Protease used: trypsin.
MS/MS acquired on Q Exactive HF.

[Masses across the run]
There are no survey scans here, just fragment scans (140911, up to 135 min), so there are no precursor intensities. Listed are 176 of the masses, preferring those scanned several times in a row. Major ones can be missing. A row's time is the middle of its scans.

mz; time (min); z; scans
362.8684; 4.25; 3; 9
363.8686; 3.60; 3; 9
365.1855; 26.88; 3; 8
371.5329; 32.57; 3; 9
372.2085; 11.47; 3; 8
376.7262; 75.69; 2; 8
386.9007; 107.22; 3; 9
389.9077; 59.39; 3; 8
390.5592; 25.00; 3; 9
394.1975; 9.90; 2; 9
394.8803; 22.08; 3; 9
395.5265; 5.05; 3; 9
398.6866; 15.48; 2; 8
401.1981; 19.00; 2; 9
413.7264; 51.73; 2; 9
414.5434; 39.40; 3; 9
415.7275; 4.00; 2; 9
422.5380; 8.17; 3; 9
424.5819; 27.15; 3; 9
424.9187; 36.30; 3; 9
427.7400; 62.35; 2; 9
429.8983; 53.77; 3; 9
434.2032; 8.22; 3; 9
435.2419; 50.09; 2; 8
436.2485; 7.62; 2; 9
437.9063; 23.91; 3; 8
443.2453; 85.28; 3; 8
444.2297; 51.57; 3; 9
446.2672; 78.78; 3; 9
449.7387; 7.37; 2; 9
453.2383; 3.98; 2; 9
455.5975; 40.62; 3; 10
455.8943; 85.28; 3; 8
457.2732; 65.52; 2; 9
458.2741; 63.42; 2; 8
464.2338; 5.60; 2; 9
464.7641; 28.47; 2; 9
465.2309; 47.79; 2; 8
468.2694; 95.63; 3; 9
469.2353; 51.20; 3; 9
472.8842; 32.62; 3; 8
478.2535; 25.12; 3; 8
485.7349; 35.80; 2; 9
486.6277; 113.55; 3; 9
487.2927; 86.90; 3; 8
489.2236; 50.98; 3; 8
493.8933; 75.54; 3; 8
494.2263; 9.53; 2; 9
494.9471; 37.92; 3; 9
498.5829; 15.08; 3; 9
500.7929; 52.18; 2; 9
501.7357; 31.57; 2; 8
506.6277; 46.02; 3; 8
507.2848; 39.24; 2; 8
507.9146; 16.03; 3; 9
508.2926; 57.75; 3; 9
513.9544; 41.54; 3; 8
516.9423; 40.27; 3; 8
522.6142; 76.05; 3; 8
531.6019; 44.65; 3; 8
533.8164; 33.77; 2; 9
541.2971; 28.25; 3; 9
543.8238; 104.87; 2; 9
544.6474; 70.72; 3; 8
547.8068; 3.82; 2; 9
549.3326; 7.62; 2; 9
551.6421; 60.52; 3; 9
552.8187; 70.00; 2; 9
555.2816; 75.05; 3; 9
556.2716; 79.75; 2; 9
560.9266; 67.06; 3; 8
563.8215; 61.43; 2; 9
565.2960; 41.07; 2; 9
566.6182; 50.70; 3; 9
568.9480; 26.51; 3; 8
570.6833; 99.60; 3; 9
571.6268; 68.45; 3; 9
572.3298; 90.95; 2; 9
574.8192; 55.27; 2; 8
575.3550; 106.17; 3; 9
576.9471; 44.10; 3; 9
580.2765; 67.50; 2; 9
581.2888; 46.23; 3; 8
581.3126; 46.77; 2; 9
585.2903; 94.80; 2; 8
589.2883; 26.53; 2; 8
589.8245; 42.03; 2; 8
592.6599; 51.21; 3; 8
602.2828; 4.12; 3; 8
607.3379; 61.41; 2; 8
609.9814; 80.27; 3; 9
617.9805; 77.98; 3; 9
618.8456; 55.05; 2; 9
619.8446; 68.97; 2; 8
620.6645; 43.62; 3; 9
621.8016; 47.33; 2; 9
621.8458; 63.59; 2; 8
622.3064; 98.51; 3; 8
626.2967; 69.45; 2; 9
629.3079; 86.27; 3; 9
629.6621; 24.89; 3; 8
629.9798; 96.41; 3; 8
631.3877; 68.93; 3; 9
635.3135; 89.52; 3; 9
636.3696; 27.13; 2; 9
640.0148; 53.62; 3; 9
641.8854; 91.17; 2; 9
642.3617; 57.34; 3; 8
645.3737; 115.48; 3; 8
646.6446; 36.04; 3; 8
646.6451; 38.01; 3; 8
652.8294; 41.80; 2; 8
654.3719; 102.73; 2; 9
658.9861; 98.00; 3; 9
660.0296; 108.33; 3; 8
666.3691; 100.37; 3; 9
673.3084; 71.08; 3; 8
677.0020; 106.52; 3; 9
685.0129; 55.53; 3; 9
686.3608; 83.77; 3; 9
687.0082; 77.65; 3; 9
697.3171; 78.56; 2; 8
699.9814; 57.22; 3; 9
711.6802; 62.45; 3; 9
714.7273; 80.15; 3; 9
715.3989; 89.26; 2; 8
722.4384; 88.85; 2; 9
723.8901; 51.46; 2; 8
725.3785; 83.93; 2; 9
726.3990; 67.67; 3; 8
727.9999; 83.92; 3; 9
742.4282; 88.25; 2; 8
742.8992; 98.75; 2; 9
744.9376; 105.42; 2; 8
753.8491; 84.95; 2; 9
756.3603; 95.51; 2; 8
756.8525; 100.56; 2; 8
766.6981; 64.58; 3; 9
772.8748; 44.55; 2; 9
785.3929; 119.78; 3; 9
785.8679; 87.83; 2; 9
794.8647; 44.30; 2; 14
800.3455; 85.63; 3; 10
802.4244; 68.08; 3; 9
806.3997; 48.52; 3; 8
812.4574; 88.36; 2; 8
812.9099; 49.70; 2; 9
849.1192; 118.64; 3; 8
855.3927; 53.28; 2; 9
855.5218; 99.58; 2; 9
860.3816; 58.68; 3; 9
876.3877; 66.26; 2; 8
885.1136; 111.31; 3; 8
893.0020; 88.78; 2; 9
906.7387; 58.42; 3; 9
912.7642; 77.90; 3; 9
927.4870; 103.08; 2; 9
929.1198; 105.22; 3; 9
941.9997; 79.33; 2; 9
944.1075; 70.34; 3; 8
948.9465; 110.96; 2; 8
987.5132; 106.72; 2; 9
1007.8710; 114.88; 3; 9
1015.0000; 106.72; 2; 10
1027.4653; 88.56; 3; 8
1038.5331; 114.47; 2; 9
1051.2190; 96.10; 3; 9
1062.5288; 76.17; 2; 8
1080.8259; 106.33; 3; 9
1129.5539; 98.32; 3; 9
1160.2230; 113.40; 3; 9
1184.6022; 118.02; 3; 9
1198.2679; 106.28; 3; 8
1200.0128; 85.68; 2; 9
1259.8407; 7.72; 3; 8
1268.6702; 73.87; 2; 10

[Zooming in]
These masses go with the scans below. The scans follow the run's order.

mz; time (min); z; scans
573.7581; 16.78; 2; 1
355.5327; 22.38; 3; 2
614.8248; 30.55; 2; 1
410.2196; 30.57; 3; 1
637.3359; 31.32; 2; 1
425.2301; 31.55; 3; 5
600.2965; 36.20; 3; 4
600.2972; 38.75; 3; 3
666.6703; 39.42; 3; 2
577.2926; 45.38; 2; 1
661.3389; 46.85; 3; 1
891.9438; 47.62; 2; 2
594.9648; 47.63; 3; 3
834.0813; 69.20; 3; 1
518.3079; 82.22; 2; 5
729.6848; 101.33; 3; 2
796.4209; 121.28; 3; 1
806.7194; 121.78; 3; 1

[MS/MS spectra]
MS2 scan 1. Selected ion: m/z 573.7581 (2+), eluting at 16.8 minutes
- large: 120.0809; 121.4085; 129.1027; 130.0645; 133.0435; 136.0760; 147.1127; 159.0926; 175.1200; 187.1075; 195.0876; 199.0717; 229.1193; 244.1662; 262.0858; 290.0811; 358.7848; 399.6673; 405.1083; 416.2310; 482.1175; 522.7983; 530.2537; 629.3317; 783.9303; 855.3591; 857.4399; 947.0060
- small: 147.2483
Assignment: C[Carbamidomethyl]EDIVDGNPK (confidence 95%)
Identified fragments:
- 147.1127: y1 +K
- 244.1662: y2 +P
- 530.2537: y5 +DGN
- 629.3317: y6 +V
- 857.4399: y8 +DI
- 290.0811: b2 +C[Carbamidomethyl]E
- 405.1083: b3 +D
- 129.1027: y1-H2O
- 133.0435: a1
- 262.0858: a2

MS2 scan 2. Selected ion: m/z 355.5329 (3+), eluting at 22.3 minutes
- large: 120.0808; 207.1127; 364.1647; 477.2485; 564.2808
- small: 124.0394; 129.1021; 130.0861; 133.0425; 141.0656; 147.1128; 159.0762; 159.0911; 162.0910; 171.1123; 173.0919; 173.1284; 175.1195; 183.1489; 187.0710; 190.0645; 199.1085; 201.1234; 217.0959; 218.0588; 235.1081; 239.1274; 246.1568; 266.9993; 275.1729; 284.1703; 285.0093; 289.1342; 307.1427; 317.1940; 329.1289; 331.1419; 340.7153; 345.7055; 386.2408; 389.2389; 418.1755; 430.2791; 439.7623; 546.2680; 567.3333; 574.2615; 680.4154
Assignment: GETPLHLAAR (confidence 90%)
Identified fragments:
- 175.1195: y1 +R
- 246.1568: y2 +A
- 317.1940: y3 +A
- 430.2791: y4 +L
- 567.3333: y5 +H
- 284.1703: y5 2+
- 680.4154: y6 +L
- 340.7153: y6 2+
- 389.2389: y7 2+ +P
- 439.7623: y8 2+ +T
- 187.0710: b2 +GE
- 159.0762: a2

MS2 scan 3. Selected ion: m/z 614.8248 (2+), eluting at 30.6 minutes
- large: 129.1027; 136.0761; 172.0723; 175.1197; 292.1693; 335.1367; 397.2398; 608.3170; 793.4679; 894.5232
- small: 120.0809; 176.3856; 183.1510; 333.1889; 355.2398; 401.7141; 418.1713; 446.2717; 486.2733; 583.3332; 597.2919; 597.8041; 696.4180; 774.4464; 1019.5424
Assignment: no peptide assigned

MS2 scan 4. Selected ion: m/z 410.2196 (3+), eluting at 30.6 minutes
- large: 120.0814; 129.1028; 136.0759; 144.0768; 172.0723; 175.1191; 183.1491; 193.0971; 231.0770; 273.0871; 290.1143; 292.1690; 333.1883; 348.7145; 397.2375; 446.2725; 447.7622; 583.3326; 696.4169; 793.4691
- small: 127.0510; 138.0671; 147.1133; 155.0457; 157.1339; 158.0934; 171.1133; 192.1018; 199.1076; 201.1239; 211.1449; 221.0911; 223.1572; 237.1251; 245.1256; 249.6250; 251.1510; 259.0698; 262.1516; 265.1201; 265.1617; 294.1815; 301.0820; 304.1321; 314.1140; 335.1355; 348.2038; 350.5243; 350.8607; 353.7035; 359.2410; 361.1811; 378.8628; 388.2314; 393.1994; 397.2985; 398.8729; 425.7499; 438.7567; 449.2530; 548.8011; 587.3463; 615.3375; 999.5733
Assignment: none found

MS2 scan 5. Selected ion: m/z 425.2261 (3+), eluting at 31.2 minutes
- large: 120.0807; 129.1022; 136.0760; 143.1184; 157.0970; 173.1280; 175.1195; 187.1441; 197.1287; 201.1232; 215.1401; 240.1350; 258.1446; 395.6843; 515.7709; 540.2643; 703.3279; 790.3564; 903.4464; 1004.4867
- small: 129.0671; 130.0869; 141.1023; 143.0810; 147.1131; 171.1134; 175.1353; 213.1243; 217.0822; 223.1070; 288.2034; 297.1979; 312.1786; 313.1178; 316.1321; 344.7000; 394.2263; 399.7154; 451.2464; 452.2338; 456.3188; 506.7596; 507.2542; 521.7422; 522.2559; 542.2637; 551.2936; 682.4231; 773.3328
Assignment: LGVTISYNNHR (confidence 99%)
Identified fragments:
- 175.1195: y1 +R
- 312.1786: y2 +H
- 540.2643: y4 +NN
- 703.3279: y5 +Y
- 790.3564: y6 +S
- 395.6843: y6 2+
- 903.4464: y7 +I
- 1004.4867: y8 +T
- 171.1134: b2 +LG
- 522.2559: y4-H2O
- 773.3328: y6-NH3
- 143.1184: a2
- 240.1350: GVT-H2O internal
- 258.1446: GVT internal
- 136.0760: immonium Y

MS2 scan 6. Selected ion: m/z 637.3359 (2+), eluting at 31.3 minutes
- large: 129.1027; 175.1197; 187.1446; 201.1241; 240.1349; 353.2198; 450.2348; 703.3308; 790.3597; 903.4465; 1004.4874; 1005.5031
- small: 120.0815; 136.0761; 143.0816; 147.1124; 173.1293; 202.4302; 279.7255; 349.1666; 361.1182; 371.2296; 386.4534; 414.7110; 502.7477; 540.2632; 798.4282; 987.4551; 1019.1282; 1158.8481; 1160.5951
The same neutral mass as scan 5, in a different charge state and at about the same time. Shared peaks include that scan's y1, y4, y5, y6, y7 and y8.
Assignment: LGVTISYNNHR (confidence 99%)
Identified fragments:
- 175.1197: y1 +R
- 540.2632: y4 +NNH
- 703.3308: y5 +Y
- 790.3597: y6 +S
- 903.4465: y7 +I
- 1004.4874: y8 +T
- 502.7477: y8 2+
- 1160.5951: y10 +GV
- 371.2296: b4
- 987.4551: y8-NH3
- 353.2198: b4-H2O
- 173.1293: VT-CO internal
- 201.1241: VT internal
- 136.0761: immonium Y

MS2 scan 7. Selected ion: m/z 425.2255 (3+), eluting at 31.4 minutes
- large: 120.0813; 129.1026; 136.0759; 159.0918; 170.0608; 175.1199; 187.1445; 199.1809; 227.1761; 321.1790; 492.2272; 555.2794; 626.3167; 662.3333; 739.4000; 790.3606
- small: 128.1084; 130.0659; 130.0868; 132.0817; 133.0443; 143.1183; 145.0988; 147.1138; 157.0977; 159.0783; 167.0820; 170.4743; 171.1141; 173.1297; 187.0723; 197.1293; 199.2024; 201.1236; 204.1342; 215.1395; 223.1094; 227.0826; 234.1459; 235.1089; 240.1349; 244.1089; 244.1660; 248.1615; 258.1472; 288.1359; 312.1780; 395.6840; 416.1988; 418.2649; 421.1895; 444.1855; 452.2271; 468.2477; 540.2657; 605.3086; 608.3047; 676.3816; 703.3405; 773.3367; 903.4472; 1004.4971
Same precursor as scan 5 and at about the same time. The peaks in common include that scan's y1, y2, y4, y5, y6, y6 2+, y7 and y8.
Assignment: LGVTISYNNHR (confidence 99%)
Identified fragments:
- 175.1199: y1 +R
- 312.1780: y2 +H
- 540.2657: y4 +NN
- 703.3405: y5 +Y
- 790.3606: y6 +S
- 395.6840: y6 2+
- 903.4472: y7 +I
- 452.2271: y7 2+
- 1004.4971: y8 +T
- 171.1141: b2 +LG
- 773.3367: y6-NH3
- 143.1183: a2
- 240.1349: GVT-H2O internal
- 258.1472: GVT internal
- 136.0759: immonium Y
Likely co-fragmented peptide: WGIAGC[Carbamidomethyl]GK, charge 2, m/z 424.71; its peaks: y1 147.1138, y2 204.1342, b2 244.1089, y4 421.1895, y5 492.2272, y6 605.3086, y7 662.3333

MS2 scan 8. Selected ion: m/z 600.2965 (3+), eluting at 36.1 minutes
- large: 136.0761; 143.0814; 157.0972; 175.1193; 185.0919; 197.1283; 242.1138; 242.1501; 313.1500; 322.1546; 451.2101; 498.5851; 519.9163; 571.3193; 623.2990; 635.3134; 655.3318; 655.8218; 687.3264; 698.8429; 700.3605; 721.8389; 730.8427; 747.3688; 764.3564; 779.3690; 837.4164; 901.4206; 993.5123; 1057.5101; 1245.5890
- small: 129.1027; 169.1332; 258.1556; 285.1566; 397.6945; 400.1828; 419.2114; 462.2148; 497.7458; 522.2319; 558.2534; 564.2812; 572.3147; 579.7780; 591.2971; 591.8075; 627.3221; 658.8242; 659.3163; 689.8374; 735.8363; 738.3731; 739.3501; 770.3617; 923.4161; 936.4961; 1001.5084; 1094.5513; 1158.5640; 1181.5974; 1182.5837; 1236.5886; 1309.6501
Assignment: AAVPSGASTGVHEALEM[Oxidation]R (confidence 99%)
Identified fragments:
- 175.1193: y1 +R
- 322.1546: y2 +M[Oxidation]
- 564.2812: y4 +LE
- 635.3134: y5 +A
- 764.3564: y6 +E
- 901.4206: y7 +H
- 451.2101: y7 2+
- 1057.5101: y9 +GV
- 1158.5640: y10 +T
- 579.7780: y10 2+
- 1245.5890: y11 +S
- 623.2990: y11 2+
- 687.3264: y13 2+ +GA
- 730.8427: y14 2+ +S
- 779.3690: y15 2+ +P
- 519.9163: y15 3+
- 143.0814: b2 +AA
- 242.1501: b3 +V
- 258.1556: y2-CH4SO
- 571.3193: y5-CH4SO
- 700.3605: y6-CH4SO
- 837.4164: y7-CH4SO
- 419.2114: y7-CH4SO 2+
- 936.4961: y8-CH4SO
- 993.5123: y9-CH4SO
- 1181.5974: y11-CH4SO
- 591.2971: y11-CH4SO 2+
- 1309.6501: y13-CH4SO
- 655.3318: y13-CH4SO 2+
- 698.8429: y14-CH4SO 2+
- 721.8389: y14-H2O 2+
- 747.3688: y15-CH4SO 2+
- 770.3617: y15-H2O 2+
- 129.1027: GV-CO internal
- 157.0972: GV internal
- 169.1332: VP-CO internal
- 185.0919: PS internal
- 197.1283: VP internal
- 242.1138: PSG internal
- 313.1500: PSGA internal
- 400.1828: PSGAS internal

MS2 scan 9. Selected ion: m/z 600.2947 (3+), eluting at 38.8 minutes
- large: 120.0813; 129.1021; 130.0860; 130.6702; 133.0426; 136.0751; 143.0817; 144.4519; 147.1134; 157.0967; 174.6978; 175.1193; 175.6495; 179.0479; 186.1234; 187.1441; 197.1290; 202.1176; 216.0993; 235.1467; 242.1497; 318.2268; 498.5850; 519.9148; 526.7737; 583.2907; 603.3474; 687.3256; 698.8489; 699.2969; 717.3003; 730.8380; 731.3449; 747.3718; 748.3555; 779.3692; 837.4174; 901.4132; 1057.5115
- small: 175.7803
The same precursor as scan 8, but 3 min later. A modification may sit on another residue here, which would move the fragments between the two sites. Shared peaks include that scan's b3, y1, y7, y9, y13 2+, y14 2+, y15 2+ and y15 3+.
Assignment: AAVPSGASTGVH[Oxidation]EALEMR (confidence 55%) / AAVPSGASTGVHEALEM[Oxidation]R (confidence 35%)
Identified fragments, assuming the first:
- 175.1193: y1 +R
- 748.3555: y6
- 901.4132: y7 +H[Oxidation]
- 1057.5115: y9 +GV
- 687.3256: y13 2+
- 730.8380: y14 2+ +S
- 779.3692: y15 2+ +P
- 519.9148: y15 3+
- 143.0817: b2 +AA
- 242.1497: b3 +V
- 747.3718: b16 2+
- 731.3449: y6-NH3
- 216.0993: SGA internal

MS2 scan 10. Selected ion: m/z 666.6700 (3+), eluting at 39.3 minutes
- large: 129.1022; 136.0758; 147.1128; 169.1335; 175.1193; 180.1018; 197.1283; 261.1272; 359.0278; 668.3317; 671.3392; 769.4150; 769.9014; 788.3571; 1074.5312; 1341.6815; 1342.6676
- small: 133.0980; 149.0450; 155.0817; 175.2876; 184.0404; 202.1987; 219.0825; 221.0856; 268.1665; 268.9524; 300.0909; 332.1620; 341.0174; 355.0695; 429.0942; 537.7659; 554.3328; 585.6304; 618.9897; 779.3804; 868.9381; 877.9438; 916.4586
Assignment: LM[Oxidation]AEPVPGISAKPDESNAR (confidence 90%)
Identified fragments:
- 175.1193: y1 +R
- 788.3571: y7
- 916.4586: y8 +K
- 1074.5312: y10 +SA
- 537.7659: y10 2+
- 1341.6815: y13 +PGI
- 671.3392: y13 2+
- 769.4150: y15 2+ +PV
- 261.1272: b2 +LM[Oxidation]
- 332.1620: b3 +A
- 197.1283: b2-CH4SO
- 268.1665: b3-CH4SO
- 554.3328: PGISAK internal

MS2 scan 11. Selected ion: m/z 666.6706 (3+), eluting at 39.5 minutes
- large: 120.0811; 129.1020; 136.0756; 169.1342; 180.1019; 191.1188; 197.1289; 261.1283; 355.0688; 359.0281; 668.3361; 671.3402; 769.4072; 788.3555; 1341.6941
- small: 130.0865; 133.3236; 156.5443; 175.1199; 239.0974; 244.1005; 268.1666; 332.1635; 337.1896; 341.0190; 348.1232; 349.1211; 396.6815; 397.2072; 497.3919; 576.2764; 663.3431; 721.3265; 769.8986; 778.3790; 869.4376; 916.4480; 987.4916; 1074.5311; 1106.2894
The same precursor as scan 10 and at about the same time. Recurring here: that scan's b3, y1, y7, y8, y10, y13, y13 2+ and y15 2+.
Assignment: LM[Oxidation]AEPVPGISAKPDESNAR (confidence 99%)
Identified fragments:
- 175.1199: y1 +R
- 576.2764: y5
- 788.3555: y7 +PD
- 916.4480: y8 +K
- 987.4916: y9 +A
- 1074.5311: y10 +S
- 1341.6941: y13 +PGI
- 671.3402: y13 2+
- 769.4072: y15 2+ +PV
- 869.4376: y17 2+ +AE
- 261.1283: b2 +LM[Oxidation]
- 332.1635: b3 +A
- 197.1289: b2-CH4SO
- 268.1666: b3-CH4SO
- 397.2072: b4-CH4SO
- 348.1232: M[Oxidation]AE internal

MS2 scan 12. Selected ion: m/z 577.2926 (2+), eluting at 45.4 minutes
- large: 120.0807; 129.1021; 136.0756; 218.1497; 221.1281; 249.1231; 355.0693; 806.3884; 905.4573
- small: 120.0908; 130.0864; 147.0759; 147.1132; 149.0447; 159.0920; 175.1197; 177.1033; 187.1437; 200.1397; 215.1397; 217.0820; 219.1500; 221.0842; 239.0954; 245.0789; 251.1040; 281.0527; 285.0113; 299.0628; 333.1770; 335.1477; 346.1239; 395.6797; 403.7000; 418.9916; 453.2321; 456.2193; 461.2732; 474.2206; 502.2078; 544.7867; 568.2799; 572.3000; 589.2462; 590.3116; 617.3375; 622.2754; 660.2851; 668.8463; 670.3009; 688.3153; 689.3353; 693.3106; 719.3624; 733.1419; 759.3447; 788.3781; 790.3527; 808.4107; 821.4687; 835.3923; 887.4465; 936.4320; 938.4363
Assignment: TFVSEEKDAK (confidence 99%)
Identified fragments:
- 147.1132: y1 +K
- 218.1497: y2 +A
- 333.1770: y3 +D
- 461.2732: y4 +K
- 590.3116: y5 +E
- 719.3624: y6 +E
- 806.3884: y7 +S
- 403.7000: y7 2+
- 905.4573: y8 +V
- 453.2321: y8 2+
- 249.1231: b2 +TF
- 693.3106: b6
- 936.4320: b8 +KD
- 129.1021: y1-H2O
- 130.0864: y1-NH3
- 200.1397: y2-H2O
- 572.3000: y5-H2O
- 788.3781: y7-H2O
- 887.4465: y8-H2O
- 221.1281: a2
- 568.2799: precursor-H2O 2+
- 217.0820: SE internal
- 346.1239: SEE internal
- 474.2206: SEEK internal
- 120.0807: immonium F

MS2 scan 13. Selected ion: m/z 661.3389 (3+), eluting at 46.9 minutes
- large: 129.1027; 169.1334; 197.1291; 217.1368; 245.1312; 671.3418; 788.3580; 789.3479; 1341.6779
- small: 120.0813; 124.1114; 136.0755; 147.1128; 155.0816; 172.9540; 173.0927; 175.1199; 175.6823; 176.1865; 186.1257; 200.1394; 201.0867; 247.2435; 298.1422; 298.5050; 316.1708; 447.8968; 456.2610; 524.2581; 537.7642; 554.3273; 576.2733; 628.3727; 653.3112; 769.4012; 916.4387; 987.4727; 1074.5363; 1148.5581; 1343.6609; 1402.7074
Relative to scan 10, this peptide measures about 15.99 Da lighter. Shared peaks include that scan's y1, y7, y8, y10, y10 2+, y13, y13 2+ and y15 2+. Shifted by that mass: that scan's b2 to 245.1312, b3 to 316.1708.
Assignment: LMAEPVPGISAKPDESNAR (confidence 99%)
Identified fragments:
- 175.1199: y1 +R
- 576.2733: y5
- 788.3580: y7 +PD
- 916.4387: y8 +K
- 987.4727: y9 +A
- 1074.5363: y10 +S
- 537.7642: y10 2+
- 1341.6779: y13 +PGI
- 671.3418: y13 2+
- 769.4012: y15 2+ +PV
- 245.1312: b2 +LM
- 316.1708: b3 +A
- 524.2581: b5-H2O
- 217.1368: a2
- 155.0816: PG internal
- 169.1334: PV-CO internal
- 173.0927: AE-CO internal
- 197.1291: PV internal
- 200.1394: AK internal
- 201.0867: AE internal
- 298.1422: AEP internal
- 554.3273: PGISAK internal

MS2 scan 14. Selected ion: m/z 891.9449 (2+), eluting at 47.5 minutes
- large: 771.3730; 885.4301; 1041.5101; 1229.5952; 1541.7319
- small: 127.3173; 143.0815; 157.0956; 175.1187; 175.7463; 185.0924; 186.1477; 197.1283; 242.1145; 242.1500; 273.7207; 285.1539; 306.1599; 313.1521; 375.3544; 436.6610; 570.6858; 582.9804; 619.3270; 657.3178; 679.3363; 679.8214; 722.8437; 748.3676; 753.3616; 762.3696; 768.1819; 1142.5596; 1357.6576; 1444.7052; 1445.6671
Compared with scan 8, the neutral mass is about 15.99 Da lighter. The peaks in common include that scan's b2, b3 and y1. Shifted by that mass: that scan's y2 to 306.1599, y5 to 619.3270, y6 to 748.3676, y7 to 885.4301, y9 to 1041.5101.
Assignment: AAVPSGASTGVHEALEMR (confidence 99%)
Identified fragments:
- 175.1187: y1 +R
- 306.1599: y2 +M
- 619.3270: y5 +ALE
- 748.3676: y6 +E
- 885.4301: y7 +H
- 1041.5101: y9 +GV
- 1142.5596: y10 +T
- 1229.5952: y11 +S
- 1357.6576: y13 +GA
- 679.3363: y13 2+
- 1444.7052: y14 +S
- 722.8437: y14 2+
- 1541.7319: y15 +P
- 771.3730: y15 2+
- 143.0815: b2 +AA
- 242.1500: b3 +V
- 762.3696: y15-H2O 2+
- 157.0956: GV internal
- 185.0924: PS internal
- 197.1283: VP internal
- 242.1145: PSG internal
- 313.1521: PSGA internal

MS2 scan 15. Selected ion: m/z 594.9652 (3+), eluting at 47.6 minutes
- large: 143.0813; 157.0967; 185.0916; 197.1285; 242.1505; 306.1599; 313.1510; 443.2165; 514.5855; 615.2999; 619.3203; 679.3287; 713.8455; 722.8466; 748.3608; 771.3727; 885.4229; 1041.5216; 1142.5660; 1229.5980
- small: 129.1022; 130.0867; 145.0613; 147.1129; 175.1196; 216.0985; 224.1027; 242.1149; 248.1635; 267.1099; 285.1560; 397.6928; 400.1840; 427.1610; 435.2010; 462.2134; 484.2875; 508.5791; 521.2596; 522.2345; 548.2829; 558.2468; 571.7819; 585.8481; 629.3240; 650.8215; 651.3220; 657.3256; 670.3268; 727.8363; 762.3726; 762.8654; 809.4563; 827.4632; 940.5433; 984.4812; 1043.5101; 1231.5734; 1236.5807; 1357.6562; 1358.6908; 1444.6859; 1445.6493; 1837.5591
Same neutral mass as scan 14, at another charge and at about the same time. Recurring here: scan 14's y9, y10, y11, y13, y13 2+, y14, y14 2+ and y15 2+.
Assignment: AAVPSGASTGVHEALEMR (confidence 99%)
Identified fragments:
- 175.1196: y1 +R
- 306.1599: y2 +M
- 435.2010: y3 +E
- 548.2829: y4 +L
- 619.3203: y5 +A
- 748.3608: y6 +E
- 885.4229: y7 +H
- 443.2165: y7 2+
- 984.4812: y8 +V
- 1041.5216: y9 +G
- 521.2596: y9 2+
- 1142.5660: y10 +T
- 571.7819: y10 2+
- 1229.5980: y11 +S
- 615.2999: y11 2+
- 650.8215: y12 2+ +A
- 1357.6562: y13 +G
- 679.3287: y13 2+
- 1444.6859: y14 +S
- 722.8466: y14 2+
- 771.3727: y15 2+ +P
- 514.5855: y15 3+
- 143.0813: b2 +AA
- 242.1505: b3 +V
- 670.3268: y13-H2O 2+
- 713.8455: y14-H2O 2+
- 762.3726: y15-H2O 2+
- 762.8654: y15-NH3 2+
- 129.1022: GV-CO internal
- 145.0613: SG internal
- 157.0967: GV internal
- 185.0916: PS internal
- 197.1285: VP internal
- 216.0985: SGA internal
- 224.1027: PSG-H2O internal
- 242.1149: PSG internal
- 267.1099: HE internal
- 313.1510: PSGA internal
- 400.1840: PSGAS internal
- 651.3220: y12 2+ isotope

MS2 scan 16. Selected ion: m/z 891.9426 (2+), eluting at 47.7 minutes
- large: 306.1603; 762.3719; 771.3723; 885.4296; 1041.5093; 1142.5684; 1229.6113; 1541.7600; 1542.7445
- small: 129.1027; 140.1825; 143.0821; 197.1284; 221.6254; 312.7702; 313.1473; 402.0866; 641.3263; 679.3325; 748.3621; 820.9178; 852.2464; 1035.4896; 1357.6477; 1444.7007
Same neutral mass as scan 15, in a different charge state and at about the same time. Recurring here: that scan's y7, y9, y10, y11, y13, y13 2+, y14 and y15 2+.
Assignment: AAVPSGASTGVHEALEMR (confidence 99%)
Identified fragments:
- 306.1603: y2 +MR
- 748.3621: y6
- 885.4296: y7 +H
- 1041.5093: y9 +GV
- 1142.5684: y10 +T
- 1229.6113: y11 +S
- 1357.6477: y13 +GA
- 679.3325: y13 2+
- 1444.7007: y14 +S
- 1541.7600: y15 +P
- 771.3723: y15 2+
- 820.9178: y16 2+ +V
- 143.0821: b2 +AA
- 641.3263: b8
- 762.3719: y15-H2O 2+
- 197.1284: VP internal

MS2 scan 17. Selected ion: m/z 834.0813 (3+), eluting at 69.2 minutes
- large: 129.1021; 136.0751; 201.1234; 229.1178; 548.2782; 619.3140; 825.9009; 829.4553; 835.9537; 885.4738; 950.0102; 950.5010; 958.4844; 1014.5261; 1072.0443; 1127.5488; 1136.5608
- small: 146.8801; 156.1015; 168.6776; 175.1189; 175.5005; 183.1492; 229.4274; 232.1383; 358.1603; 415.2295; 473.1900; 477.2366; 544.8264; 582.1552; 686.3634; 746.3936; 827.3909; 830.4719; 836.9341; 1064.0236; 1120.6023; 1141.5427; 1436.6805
Assignment: DIEDEEVWIREKEPIAASTNR (confidence 99%)
Identified fragments:
- 175.1189: y1 +R
- 477.2366: y4 +STN
- 548.2782: y5 +A
- 619.3140: y6 +A
- 829.4553: y8 +PI
- 415.2295: y8 2+
- 958.4844: y9 +E
- 686.3634: y12 2+ +REK
- 835.9537: y14 2+ +WI
- 885.4738: y15 2+ +V
- 950.0102: y16 2+ +E
- 1014.5261: y17 2+ +E
- 1072.0443: y18 2+ +D
- 1136.5608: y19 2+ +E
- 229.1178: b2 +DI
- 358.1603: b3 +E
- 473.1900: b4 +D
- 1127.5488: y19-H2O 2+
- 827.3909: b13-H2O 2+
- 201.1234: a2

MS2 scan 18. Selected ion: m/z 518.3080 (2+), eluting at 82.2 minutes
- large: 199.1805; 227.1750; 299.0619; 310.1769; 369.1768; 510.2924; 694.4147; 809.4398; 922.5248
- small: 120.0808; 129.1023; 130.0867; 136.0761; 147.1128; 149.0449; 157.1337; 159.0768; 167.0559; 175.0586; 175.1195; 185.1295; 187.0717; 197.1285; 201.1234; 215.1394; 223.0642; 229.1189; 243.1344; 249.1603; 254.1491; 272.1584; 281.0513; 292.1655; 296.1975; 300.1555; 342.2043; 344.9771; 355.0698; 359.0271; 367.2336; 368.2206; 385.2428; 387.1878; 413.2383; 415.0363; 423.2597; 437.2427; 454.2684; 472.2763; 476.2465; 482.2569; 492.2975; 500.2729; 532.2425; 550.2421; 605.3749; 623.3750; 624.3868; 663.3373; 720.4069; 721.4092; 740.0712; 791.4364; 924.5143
Assignment: LLDALSLYK (confidence 99%)
Identified fragments:
- 147.1128: y1 +K
- 310.1769: y2 +Y
- 423.2597: y3 +L
- 510.2924: y4 +S
- 623.3750: y5 +L
- 694.4147: y6 +A
- 809.4398: y7 +D
- 922.5248: y8 +L
- 227.1750: b2 +LL
- 342.2043: b3 +D
- 413.2383: b4 +A
- 129.1023: y1-H2O
- 130.0867: y1-NH3
- 292.1655: y2-H2O
- 791.4364: y7-H2O
- 199.1805: a2
- 385.2428: a4
- 157.1337: AL-CO internal
- 159.0768: DA-CO internal
- 185.1295: AL internal
- 187.0717: DA internal
- 201.1234: LS internal
- 229.1189: LD internal
- 254.1491: ALS-H2O internal
- 272.1584: ALS internal
- 300.1555: LDA internal
- 387.1878: DALS internal
- 136.0761: immonium Y

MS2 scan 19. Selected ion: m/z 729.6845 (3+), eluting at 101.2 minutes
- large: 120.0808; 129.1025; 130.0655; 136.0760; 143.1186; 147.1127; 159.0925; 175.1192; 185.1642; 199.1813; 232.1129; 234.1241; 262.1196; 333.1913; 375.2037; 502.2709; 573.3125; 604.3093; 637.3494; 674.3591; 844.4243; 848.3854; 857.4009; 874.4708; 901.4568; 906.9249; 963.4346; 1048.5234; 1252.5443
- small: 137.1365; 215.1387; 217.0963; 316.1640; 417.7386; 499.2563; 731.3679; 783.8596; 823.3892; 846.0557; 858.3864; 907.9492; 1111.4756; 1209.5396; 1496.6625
Assignment: not identified

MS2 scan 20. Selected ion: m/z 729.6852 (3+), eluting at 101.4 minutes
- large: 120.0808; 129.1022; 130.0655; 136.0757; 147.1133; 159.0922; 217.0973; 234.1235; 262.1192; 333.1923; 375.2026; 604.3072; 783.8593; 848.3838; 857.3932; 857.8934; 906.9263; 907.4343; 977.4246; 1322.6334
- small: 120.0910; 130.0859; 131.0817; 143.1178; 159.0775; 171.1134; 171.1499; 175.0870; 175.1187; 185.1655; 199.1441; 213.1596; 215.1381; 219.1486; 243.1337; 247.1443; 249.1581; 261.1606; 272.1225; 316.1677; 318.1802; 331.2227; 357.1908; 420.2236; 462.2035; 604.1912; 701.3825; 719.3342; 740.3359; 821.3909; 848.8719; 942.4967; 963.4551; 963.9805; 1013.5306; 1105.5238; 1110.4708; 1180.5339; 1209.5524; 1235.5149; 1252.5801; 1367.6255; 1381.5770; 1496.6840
Assignment: unassigned

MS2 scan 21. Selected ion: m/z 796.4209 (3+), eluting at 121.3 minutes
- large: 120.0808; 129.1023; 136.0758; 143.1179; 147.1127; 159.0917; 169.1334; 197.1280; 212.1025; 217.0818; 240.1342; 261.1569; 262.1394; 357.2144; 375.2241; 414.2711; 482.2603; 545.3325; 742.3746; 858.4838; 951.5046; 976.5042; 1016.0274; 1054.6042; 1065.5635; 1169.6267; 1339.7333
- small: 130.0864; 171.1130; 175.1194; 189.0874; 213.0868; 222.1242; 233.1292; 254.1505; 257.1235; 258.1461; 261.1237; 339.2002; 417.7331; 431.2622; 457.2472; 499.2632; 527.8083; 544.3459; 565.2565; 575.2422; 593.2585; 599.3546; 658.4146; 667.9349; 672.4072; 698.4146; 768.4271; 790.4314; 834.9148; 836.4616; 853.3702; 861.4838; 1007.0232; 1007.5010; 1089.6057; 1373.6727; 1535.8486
Assignment: EKVETELREICQDVLNLLDK (confidence 90%)
Identified fragments:
- 147.1127: y1 +K
- 262.1394: y2 +D
- 375.2241: y3 +L
- 836.4616: y14 2+
- 951.5046: y16 2+ +TE
- 1016.0274: y17 2+ +E
- 1065.5635: y18 2+ +V
- 258.1461: b2 +EK
- 357.2144: b3 +V
- 1007.0232: b17 2+
- 129.1023: y1-H2O
- 130.0864: y1-NH3
- 698.4146: y6-NH3
- 240.1342: b2-H2O
- 339.2002: b3-H2O

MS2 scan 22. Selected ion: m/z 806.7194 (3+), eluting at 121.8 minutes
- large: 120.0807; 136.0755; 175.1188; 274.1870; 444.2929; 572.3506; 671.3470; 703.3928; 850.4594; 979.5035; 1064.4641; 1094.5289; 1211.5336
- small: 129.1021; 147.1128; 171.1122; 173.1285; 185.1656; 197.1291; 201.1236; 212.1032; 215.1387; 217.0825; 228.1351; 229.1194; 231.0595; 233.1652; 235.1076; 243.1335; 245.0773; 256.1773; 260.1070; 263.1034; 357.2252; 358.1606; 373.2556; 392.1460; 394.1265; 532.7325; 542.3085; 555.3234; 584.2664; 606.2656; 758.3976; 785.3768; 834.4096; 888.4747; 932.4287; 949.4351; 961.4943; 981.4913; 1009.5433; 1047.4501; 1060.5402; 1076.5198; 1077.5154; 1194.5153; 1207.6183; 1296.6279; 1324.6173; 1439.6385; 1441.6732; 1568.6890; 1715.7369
Assignment: RVTGQEYDDFIDEFMQAVVR (confidence 99%)
Identified fragments:
- 175.1188: y1 +R
- 274.1870: y2 +V
- 373.2556: y3 +V
- 444.2929: y4 +A
- 572.3506: y5 +Q
- 703.3928: y6 +M
- 850.4594: y7 +F
- 979.5035: y8 +E
- 1094.5289: y9 +D
- 1207.6183: y10 +I
- 256.1773: b2 +RV
- 357.2252: b3 +T
- 542.3085: b5 +GQ
- 671.3470: b6 +E
- 834.4096: b7 +Y
- 949.4351: b8 +D
- 1064.4641: b9 +D
- 532.7325: b9 2+
- 1211.5336: b10 +F
- 606.2656: b10 2+
- 1324.6173: b11 +I
- 1439.6385: b12 +D
- 1568.6890: b13 +E
- 555.3234: y5-NH3
- 961.4943: y8-H2O
- 1076.5198: y9-H2O
- 120.0807: b2-NH3 2+
- 1194.5153: b10-NH3
- 1296.6279: a11
- 171.1122: AV internal
- 173.1285: VT-CO internal
- 201.1236: VT internal
- 217.0825: DE-CO internal
- 229.1194: ID internal
- 231.0595: DD internal
- 235.1076: DF-CO internal
- 245.0773: DE internal
- 260.1070: MQ internal
- 263.1034: DF internal
- 358.1606: IDE internal
- 392.1460: DEF internal
- 394.1265: YDD internal
- 136.0755: immonium Y

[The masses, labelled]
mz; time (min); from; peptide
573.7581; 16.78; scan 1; C[Carbamidomethyl]EDIVDGNPK
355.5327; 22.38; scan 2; GETPLHLAAR
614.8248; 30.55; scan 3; unknown
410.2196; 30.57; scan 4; unknown
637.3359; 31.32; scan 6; LGVTISYNNHR
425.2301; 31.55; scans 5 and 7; LGVTISYNNHR
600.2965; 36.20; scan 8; AAVPSGASTGVHEALEM[Oxidation]R
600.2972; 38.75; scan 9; AAVPSGASTGVH[Oxidation]EALEMR (site uncertain)
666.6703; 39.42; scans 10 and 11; LM[Oxidation]AEPVPGISAKPDESNAR
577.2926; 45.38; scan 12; TFVSEEKDAK
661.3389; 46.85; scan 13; LMAEPVPGISAKPDESNAR
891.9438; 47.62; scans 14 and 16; AAVPSGASTGVHEALEMR
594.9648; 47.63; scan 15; AAVPSGASTGVHEALEMR
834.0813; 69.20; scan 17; DIEDEEVWIREKEPIAASTNR
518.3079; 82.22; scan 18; LLDALSLYK
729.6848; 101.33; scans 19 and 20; unknown
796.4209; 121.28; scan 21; EKVETELREICQDVLNLLDK
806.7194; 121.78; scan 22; RVTGQEYDDFIDEFMQAVVR